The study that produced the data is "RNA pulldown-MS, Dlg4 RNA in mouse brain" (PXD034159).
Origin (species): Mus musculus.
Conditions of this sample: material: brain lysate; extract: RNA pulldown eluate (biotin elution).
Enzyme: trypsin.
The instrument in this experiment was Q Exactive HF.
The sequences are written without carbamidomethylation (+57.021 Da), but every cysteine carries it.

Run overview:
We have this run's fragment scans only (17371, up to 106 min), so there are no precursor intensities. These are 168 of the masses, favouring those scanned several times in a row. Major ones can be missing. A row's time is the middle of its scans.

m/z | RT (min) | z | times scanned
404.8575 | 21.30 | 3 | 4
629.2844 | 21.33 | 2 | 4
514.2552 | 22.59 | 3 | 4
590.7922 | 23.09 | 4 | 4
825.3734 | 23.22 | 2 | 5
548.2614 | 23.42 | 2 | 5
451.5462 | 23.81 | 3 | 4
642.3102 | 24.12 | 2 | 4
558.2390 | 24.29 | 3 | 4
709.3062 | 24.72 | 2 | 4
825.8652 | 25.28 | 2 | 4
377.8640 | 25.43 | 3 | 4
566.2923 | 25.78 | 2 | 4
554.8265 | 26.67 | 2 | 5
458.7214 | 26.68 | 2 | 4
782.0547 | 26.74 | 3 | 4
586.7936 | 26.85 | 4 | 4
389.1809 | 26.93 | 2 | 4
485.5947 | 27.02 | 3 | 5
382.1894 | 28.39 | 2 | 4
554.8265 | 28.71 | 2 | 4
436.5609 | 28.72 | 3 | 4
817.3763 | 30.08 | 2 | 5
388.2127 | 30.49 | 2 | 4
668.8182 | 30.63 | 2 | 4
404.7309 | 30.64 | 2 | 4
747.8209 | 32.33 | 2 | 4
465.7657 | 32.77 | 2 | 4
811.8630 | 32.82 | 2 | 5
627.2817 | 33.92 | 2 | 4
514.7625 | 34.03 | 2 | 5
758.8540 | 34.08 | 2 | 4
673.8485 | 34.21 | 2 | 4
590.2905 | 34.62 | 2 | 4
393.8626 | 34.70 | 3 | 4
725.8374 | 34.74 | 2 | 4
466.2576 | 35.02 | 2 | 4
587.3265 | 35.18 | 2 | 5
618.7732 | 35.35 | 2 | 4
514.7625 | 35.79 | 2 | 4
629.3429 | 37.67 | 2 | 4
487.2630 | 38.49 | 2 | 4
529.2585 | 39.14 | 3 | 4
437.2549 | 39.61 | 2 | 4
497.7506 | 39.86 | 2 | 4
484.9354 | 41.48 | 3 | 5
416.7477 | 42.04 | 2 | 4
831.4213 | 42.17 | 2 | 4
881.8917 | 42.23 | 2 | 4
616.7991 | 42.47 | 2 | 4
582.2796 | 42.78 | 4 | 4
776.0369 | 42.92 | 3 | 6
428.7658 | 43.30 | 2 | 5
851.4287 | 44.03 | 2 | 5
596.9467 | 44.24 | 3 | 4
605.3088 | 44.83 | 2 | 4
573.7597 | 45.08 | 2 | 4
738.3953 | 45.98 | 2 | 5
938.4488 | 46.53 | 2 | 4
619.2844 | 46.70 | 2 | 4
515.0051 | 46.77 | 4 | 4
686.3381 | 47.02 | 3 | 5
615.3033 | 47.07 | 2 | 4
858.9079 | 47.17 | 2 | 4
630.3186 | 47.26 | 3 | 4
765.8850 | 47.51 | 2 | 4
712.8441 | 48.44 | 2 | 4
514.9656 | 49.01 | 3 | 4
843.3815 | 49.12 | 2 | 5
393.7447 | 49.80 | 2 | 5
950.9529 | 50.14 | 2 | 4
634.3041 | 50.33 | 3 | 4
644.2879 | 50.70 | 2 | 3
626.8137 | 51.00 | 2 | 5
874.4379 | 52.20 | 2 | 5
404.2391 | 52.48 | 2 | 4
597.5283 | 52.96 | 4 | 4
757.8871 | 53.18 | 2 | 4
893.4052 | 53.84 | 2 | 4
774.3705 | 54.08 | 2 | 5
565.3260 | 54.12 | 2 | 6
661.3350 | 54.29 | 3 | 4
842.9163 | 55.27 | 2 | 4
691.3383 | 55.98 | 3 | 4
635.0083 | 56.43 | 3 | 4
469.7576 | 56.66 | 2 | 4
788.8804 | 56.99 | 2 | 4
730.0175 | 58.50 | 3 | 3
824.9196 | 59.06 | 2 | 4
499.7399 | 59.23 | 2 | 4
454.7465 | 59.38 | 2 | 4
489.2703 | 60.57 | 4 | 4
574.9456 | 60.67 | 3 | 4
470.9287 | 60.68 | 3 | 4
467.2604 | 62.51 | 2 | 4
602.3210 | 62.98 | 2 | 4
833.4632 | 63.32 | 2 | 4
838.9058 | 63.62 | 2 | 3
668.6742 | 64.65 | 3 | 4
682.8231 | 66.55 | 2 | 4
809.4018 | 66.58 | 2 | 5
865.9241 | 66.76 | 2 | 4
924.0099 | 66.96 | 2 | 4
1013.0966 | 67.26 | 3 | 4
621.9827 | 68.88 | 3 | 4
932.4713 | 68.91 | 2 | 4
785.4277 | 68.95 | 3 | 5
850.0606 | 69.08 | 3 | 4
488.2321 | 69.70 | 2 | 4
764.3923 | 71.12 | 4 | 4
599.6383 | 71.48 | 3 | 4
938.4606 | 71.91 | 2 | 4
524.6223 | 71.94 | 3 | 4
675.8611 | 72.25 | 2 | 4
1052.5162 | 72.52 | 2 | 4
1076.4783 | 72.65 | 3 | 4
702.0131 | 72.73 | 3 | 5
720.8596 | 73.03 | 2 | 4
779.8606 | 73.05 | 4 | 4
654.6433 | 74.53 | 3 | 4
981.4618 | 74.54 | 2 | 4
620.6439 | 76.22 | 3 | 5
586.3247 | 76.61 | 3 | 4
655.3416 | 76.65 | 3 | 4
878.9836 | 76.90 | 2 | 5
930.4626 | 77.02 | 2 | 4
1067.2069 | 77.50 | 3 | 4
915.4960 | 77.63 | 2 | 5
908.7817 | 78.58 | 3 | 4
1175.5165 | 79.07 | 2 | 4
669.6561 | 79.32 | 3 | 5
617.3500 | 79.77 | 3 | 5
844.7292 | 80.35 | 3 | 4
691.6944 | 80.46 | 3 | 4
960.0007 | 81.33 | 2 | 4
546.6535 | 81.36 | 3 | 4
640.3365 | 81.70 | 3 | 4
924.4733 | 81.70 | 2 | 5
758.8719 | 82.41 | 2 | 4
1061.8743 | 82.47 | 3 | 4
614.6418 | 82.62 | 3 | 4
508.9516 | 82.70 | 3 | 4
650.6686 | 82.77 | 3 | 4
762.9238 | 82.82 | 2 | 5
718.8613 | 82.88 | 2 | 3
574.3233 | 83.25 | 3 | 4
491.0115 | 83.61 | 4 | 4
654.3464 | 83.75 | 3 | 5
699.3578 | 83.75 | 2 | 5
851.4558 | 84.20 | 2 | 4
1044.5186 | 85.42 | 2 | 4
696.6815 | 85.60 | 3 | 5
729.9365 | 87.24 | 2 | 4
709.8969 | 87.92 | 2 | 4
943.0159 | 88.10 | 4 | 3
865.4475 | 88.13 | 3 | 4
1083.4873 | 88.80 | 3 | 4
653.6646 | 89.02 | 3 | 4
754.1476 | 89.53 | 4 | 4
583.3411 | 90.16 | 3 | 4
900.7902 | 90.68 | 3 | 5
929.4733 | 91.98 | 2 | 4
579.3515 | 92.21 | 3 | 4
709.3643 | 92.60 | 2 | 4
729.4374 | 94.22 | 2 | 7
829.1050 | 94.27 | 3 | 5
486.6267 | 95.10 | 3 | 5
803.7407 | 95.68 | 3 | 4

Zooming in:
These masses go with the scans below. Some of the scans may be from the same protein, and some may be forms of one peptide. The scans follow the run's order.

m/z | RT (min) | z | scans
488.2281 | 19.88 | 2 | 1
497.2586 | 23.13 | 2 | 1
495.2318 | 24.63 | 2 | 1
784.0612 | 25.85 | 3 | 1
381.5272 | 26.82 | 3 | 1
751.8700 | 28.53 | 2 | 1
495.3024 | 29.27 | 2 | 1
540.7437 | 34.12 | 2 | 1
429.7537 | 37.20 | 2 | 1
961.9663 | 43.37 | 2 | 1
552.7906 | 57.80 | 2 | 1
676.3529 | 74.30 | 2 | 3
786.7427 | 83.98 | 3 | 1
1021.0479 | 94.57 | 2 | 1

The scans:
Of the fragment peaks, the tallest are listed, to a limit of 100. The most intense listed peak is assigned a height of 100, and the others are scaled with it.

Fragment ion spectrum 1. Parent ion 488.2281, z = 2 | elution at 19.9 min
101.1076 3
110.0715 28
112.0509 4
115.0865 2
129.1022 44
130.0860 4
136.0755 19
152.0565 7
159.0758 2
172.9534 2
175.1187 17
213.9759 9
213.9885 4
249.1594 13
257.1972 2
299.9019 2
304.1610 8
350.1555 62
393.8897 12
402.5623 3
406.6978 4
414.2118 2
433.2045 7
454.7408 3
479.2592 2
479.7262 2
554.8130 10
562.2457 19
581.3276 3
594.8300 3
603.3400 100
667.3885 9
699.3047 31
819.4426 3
Fragment ions: imm(H) = 110.0715 | imm(Y) = 136.0755 | y1 = 175.1187 | a2 = 249.1594 | y2 = 304.1610 | y5++ = 350.1555 | y6++ = 406.6978 | b3 = 414.2118 | y3 = 433.2045 | y4 = 562.2457 | y5 = 699.3047
Possible peptides:
- YLHEEER 99%
Source protein: Sickle tail protein (Skt, A2AQ25)

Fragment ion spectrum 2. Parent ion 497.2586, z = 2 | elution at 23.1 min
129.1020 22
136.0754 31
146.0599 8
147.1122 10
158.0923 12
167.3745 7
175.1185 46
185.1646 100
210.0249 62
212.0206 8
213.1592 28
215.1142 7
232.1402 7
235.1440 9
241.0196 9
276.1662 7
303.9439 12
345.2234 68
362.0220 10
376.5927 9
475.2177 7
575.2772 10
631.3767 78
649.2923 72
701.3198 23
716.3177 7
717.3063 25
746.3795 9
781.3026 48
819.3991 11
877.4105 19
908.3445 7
Fragment ions: imm(Y) = 136.0754 | y1-NH3 = 158.0923 | y1 = 175.1185 | y2-NH3 = 215.1142 | y2 = 232.1402 | a2 = 235.1440 | y3 = 345.2234 | y5 = 575.2772 | b5 = 649.2923 | b7 = 819.3991 | y7-NH3 = 877.4105
Possible peptides:
- VYRDDIGR 80%
- something else 20%
Source protein: AP-2 complex subunit mu (Ap2m1, P84091), if the peptide is right

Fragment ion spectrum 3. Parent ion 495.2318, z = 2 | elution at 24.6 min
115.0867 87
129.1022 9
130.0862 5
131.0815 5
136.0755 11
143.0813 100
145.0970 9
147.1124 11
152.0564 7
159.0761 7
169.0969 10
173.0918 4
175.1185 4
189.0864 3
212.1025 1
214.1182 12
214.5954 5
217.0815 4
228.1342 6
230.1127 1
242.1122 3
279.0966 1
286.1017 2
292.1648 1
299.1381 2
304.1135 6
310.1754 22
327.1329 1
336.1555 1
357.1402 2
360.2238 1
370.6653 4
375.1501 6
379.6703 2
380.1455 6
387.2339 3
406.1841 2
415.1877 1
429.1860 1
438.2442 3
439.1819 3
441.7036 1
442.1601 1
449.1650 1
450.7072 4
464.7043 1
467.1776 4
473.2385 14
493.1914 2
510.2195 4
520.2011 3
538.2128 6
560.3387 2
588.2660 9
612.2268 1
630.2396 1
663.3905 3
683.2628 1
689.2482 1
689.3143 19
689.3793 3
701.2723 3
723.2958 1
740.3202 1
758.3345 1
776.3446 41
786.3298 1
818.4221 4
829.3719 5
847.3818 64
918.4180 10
Fragment ions: a2 = 115.0867 | y1-H2O = 129.1022 | y1-NH3 = 130.0862 | int AS-CO = 131.0815 | imm(Y) = 136.0755 | b2 = 143.0813 | y1 = 147.1124 | int AS = 159.0761 | int ST = 189.0864 | int AAS-H2O = 212.1025 | b3 = 214.1182 | int TD = 217.0815 | int AAS = 230.1127 | int DY = 279.0966 | int STD-H2O = 286.1017 | y2-H2O = 292.1648 | int YY-CO = 299.1381 | int STD = 304.1135 | y2 = 310.1754 | int YY = 327.1329 | y5-H2O++ = 336.1555 | int ASTD = 375.1501 | y6-H2O++ = 379.6703 | int TDY = 380.1455 | y7-H2O++ = 415.1877 | int DYY = 442.1601 | y8-H2O++ = 450.7072 | int STDY = 467.1776 | y3 = 473.2385 | y4 = 588.2660 | y5 = 689.3143 | y6-H2O = 758.3345 | y6 = 776.3446 | y7-H2O = 829.3719 | y7 = 847.3818 | y8 = 918.4180
Possible peptides:
- AAASTDYYK 99%
Source protein: Pyruvate dehydrogenase E1 component subunit alpha, somatic form, mitochondrial (Pdha1, P35486)

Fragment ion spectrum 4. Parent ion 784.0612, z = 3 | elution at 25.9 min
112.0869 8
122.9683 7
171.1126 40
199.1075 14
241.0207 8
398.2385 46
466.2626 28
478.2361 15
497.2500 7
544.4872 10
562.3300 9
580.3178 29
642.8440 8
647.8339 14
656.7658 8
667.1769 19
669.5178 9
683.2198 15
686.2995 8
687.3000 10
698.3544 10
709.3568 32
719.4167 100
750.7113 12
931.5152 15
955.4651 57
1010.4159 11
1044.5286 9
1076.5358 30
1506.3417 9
Fragment ions: imm(R-NH3) = 112.0869 | a2 = 171.1126 | b2 = 199.1075 | y4 = 398.2385 | y9++ = 478.2361 | b5 = 580.3178 | b14++ = 698.3544 | y9 = 955.4651 | y21++ = 1076.5358
Possible peptides:
- TPPQRPPPQGGPGQPQGM[Oxidation]QPPGK 60%
- something else 40%
Source protein: Synapsin-2 (Syn2, Q64332), if the peptide is right

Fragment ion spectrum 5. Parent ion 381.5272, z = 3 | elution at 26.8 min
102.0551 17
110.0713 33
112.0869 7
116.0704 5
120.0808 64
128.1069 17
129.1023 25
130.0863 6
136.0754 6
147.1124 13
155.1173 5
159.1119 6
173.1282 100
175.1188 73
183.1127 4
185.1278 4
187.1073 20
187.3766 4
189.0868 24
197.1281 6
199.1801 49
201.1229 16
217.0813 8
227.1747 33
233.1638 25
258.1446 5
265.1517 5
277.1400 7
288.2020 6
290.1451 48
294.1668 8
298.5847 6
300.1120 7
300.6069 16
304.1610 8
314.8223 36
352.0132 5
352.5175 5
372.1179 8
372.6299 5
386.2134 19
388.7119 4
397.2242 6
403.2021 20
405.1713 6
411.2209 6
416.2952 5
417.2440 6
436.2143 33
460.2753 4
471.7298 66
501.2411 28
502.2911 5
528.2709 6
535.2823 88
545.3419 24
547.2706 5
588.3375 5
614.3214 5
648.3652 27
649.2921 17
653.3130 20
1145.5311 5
Fragment ions: imm(H) = 110.0713 | imm(R-NH3) = 112.0869 | imm(F) = 120.0808 | a2 = 173.1282 | y1 = 175.1188 | b2-H2O = 183.1127 | b2 = 201.1229 | y2 = 290.1451 | y7+++ = 314.8223 | y8+++ = 352.5175 | y6++ = 403.2021 | y3 = 405.1713 | y7++ = 471.7298 | y8++ = 528.2709 | y5 = 649.2921
Possible peptides:
- SLHRPFDDR 99%
Source protein: Rho guanine nucleotide exchange factor 2 (Arhgef2, Q60875)

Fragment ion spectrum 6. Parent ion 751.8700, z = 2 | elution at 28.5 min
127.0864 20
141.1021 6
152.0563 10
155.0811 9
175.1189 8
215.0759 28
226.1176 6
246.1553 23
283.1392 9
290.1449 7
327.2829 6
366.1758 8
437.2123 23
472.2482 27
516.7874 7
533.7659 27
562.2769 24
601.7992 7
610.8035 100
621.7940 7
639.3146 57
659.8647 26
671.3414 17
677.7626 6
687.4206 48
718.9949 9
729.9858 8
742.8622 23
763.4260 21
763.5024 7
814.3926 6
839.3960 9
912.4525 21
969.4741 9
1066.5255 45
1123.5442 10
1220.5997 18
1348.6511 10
Fragment ions: a2 = 127.0864 | b2 = 155.0811 | y1 = 175.1189 | b3 = 226.1176 | y2 = 246.1553 | b4 = 283.1392 | b6 = 437.2123 | y4 = 472.2482 | y12++ = 533.7659 | y13++ = 562.2769 | y14-H2O++ = 601.7992 | y14++ = 610.8035 | y15++ = 639.3146 | y7 = 671.3414 | p-H2O++ = 742.8622 | y10 = 912.4525 | y11 = 969.4741 | y12 = 1066.5255 | y13 = 1123.5442 | y14 = 1220.5997 | y16 = 1348.6511
Possible peptides:
- GPAGPGPGPGSGAAPEAR 99%
Source protein: Disks large-associated protein 3 (Dlgap3, Q6PFD5)

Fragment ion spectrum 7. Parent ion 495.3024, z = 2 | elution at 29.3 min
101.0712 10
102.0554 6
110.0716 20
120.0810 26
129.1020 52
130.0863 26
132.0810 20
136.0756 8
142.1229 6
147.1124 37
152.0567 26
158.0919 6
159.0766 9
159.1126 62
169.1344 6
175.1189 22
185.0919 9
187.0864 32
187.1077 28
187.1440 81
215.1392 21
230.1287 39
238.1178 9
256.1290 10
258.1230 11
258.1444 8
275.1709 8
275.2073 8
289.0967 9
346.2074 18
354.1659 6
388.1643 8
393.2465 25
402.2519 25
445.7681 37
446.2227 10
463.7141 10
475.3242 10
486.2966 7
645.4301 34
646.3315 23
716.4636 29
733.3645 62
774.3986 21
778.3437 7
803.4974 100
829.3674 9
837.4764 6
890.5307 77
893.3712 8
Fragment ions: y1-H2O = 129.1020 | y1-NH3 = 130.0863 | y1 = 147.1124 | int SA = 159.0766 | a2 = 159.1126 | b2 = 187.1077 | b3-H2O = 256.1290 | int GLS = 258.1444 | y2 = 275.2073 | y8-H2O++ = 393.2465 | y8++ = 402.2519 | y9++ = 445.7681 | y4 = 475.3242 | p-H2O++ = 486.2966 | y6 = 645.4301 | y7 = 716.4636 | y8 = 803.4974 | y9 = 890.5307
Possible peptides:
- VSSAGLSLKK 99%
Source protein: Alpha-internexin (Ina, P46660)

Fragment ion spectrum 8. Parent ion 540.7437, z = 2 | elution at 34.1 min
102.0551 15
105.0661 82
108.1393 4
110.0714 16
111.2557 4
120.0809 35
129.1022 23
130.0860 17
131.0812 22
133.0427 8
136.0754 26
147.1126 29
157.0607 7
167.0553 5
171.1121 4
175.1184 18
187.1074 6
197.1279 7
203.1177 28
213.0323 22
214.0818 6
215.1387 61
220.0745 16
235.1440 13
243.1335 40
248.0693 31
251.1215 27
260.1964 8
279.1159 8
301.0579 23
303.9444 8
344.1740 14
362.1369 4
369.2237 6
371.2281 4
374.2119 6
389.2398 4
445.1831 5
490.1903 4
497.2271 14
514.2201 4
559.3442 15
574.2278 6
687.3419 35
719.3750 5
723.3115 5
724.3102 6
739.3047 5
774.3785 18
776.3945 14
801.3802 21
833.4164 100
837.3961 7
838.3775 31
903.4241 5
Fragment ions: imm(E) = 102.0551 | y1-H2O = 129.1022 | y1-NH3 = 130.0860 | imm(C(cam)) = 133.0427 | y1 = 147.1126 | a2 = 220.0745 | b2 = 248.0693 | y2 = 260.1964 | y3-H2O = 371.2281 | y3 = 389.2398 | y9++ = 497.2271 | y5 = 559.3442 | y6 = 719.3750 | y7 = 776.3945 | y8 = 833.4164
Possible peptides:
- SCGGCGLEIK 99%
Source protein: Actin-binding LIM protein 2 (Ablim2, Q8BL65)

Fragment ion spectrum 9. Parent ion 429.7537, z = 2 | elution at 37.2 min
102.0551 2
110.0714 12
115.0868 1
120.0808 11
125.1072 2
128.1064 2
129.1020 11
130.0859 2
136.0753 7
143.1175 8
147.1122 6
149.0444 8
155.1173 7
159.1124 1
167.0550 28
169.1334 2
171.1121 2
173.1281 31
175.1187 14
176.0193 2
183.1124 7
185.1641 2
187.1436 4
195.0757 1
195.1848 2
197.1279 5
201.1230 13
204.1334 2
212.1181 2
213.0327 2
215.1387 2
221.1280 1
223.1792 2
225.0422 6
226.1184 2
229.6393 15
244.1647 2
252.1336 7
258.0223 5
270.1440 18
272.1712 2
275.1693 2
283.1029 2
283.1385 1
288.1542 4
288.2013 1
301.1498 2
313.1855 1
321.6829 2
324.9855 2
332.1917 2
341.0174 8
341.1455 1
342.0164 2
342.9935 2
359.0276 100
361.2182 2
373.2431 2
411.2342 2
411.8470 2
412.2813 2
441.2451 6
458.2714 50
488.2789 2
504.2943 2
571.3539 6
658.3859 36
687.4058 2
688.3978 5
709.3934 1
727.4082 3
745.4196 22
Fragment ions: int PV-CO = 169.1334 | a2 = 173.1281 | y1 = 175.1187 | b2-H2O = 183.1124 | int PV = 197.1279 | b2 = 201.1230 | y4-NH3++ = 221.1280 | y4++ = 229.6393 | b3-H2O = 270.1440 | b3 = 288.1542 | y3 = 361.2182 | y4-NH3 = 441.2451 | y4 = 458.2714 | y5 = 571.3539 | y6 = 658.3859 | y7-H2O = 727.4082 | y7 = 745.4196
Possible peptides:
- LSSLPVSR 99%
Source protein: Sickle tail protein (Skt, A2AQ25)

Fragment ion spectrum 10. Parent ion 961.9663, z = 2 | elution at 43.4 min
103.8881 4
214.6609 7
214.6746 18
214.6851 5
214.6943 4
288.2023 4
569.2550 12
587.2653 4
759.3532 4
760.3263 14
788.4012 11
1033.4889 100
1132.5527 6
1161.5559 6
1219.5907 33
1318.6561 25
Fragment ions: b6-H2O = 587.2653 | y11 = 1033.4889 | y12 = 1132.5527 | y13 = 1219.5907 | y14 = 1318.6561
Possible peptides:
- TSSESIVSVPASSTSGSPSR 60%
- something else 40%
Source protein: Actin-binding LIM protein 2 (Ablim2, Q8BL65), if the peptide is right

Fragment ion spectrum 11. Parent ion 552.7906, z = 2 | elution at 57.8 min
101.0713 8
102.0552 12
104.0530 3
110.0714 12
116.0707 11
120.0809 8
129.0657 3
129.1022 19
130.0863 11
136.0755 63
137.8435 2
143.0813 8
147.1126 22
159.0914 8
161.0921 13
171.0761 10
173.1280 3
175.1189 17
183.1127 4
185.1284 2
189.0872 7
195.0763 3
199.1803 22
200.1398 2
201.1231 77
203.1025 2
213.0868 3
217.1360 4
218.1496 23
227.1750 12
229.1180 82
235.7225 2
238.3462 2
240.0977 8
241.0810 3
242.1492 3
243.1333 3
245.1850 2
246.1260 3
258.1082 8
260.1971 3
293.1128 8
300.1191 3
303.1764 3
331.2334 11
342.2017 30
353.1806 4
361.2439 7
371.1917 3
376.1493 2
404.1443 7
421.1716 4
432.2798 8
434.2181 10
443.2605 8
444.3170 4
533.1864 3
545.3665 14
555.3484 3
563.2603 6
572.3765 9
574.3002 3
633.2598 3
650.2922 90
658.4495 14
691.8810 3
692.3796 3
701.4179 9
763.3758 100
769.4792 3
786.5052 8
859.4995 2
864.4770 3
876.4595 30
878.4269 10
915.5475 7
Fragment ions: imm(Q) = 101.0713 | imm(E) = 102.0552 | imm(M) = 104.0530 | y1 = 175.1189 | int LI-CO = 199.1803 | a2 = 201.1231 | int LI = 227.1750 | b2 = 229.1180 | y2 = 303.1764 | b3 = 342.2017 | y3 = 434.2181 | y4 = 563.2603 | y5-NH3 = 633.2598 | y5 = 650.2922 | y6 = 763.3758 | y7 = 876.4595
Possible peptides:
- DLIISEMQR 99%
Source protein: Rho guanine nucleotide exchange factor 11 (Arhgef11, Q68FM7)
Probable second peptide in the scan: STEQILATLK, 2+, precursor 552.32. Ions: y1 = 147.1126 | b2 = 189.0872 | y2 = 260.1971 | y3 = 361.2439 | y4 = 432.2798 | y5 = 545.3665 | y6 = 658.4495 | y7 = 786.5052 | y8 = 915.5475

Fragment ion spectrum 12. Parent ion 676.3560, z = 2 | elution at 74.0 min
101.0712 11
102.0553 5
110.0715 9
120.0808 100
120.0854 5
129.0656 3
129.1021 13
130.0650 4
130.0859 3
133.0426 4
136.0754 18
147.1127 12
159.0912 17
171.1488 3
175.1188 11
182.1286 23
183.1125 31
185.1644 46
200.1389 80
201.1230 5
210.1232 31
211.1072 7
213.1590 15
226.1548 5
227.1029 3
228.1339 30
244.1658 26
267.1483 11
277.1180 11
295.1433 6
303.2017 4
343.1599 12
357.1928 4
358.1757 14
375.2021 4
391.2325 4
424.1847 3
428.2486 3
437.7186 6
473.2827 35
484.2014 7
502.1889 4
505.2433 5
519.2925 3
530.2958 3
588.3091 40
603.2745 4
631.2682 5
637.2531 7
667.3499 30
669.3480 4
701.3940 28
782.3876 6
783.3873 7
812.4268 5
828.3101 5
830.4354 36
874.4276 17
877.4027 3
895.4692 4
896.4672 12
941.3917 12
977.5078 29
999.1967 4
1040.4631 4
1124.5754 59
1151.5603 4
Fragment ions: nothing assigned
Possible peptides: no reliable match
A peptide near this m/z would explain some peaks: VLGFCHYYLPEEQFPK, 3+, precursor 676.33. Ions: y1 = 147.1127 | b2 = 213.1590 | y2 = 244.1658 | y3 = 391.2325 | y4 = 519.2925 | y7 = 874.4276 | b7 = 877.4027 | b8 = 1040.4631

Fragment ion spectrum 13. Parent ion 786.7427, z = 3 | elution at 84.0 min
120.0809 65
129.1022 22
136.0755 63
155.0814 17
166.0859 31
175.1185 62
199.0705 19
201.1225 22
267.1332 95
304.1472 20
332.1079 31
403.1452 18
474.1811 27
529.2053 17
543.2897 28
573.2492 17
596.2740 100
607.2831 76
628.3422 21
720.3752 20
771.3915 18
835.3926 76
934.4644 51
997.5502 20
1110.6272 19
Fragment ions: int GP = 155.0814 | y1 = 175.1185 | a2 = 201.1225 | y5++ = 304.1472 | y5-CH4SO = 543.2897 | y10++ = 596.2740 | y5 = 607.2831 | y6 = 720.3752 | b7 = 771.3915 | y7 = 835.3926 | y8 = 934.4644 | b9 = 997.5502 | b10 = 1110.6272
Possible peptides:
- EVEGLKDLLLGPCVDLPM[Oxidation]TSR 90%
Source protein: Rho guanine nucleotide exchange factor 2 (Arhgef2, Q60875)

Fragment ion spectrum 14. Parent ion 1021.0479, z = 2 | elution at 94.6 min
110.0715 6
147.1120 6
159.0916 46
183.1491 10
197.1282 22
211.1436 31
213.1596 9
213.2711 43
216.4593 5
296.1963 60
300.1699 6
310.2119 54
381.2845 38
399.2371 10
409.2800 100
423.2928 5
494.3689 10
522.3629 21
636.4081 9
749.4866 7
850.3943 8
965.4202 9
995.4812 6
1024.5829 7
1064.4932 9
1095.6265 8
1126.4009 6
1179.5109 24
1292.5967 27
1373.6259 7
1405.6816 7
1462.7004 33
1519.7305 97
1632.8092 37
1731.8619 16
Fragment ions: y1 = 147.1120 | a2 = 183.1491 | int PV = 197.1282 | b2 = 211.1436 | int VI = 213.1596 | int PVV = 296.1963 | b3 = 310.2119 | a4 = 381.2845 | b4 = 409.2800 | a5 = 494.3689 | b5 = 522.3629 | b7 = 636.4081 | b8 = 749.4866 | y7 = 850.3943 | y8 = 965.4202 | y9 = 1064.4932 | y10 = 1179.5109 | y11 = 1292.5967 | y12 = 1405.6816 | y13 = 1462.7004 | y14 = 1519.7305 | y15 = 1632.8092 | y16 = 1731.8619
Possible peptides:
- LPVVIGGLLDVDCSEDVIK 99%
Source protein: Clathrin heavy chain 1 (Cltc, Q68FD5)

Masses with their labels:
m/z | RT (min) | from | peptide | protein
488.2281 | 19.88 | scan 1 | YLHEEER | Skt
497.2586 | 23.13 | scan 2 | VYRDDIGR (uncertain) | Ap2m1, if the peptide is right
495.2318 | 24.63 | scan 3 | AAASTDYYK | Pdha1
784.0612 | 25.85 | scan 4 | TPPQRPPPQGGPGQPQGM[Oxidation]QPPGK (uncertain) | Syn2, if the peptide is right
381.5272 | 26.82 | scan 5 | SLHRPFDDR | Arhgef2
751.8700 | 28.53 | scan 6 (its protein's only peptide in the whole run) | GPAGPGPGPGSGAAPEAR | Dlgap3 (rests on one peptide)
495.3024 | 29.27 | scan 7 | VSSAGLSLKK | Ina
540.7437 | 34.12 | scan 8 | SCGGCGLEIK | Ablim2
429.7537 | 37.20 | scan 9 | LSSLPVSR | Skt
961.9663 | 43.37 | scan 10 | TSSESIVSVPASSTSGSPSR (uncertain) | Ablim2, if the peptide is right
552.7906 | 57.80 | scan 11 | DLIISEMQR | Arhgef11
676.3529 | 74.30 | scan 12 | unknown | -
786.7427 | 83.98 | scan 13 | EVEGLKDLLLGPCVDLPM[Oxidation]TSR | Arhgef2
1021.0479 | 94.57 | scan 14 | LPVVIGGLLDVDCSEDVIK | Cltc

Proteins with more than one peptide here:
- Scans 1 and 9: 2 peptides of Sickle tail protein (Skt, A2AQ25). These scans cover residues 351-358 and 714-720 of its 1946 residues.
- Scans 5 and 13: 2 peptides of Rho guanine nucleotide exchange factor 2 (Arhgef2, Q60875). These scans cover residues 662-682 and 916-924 of its 985 residues.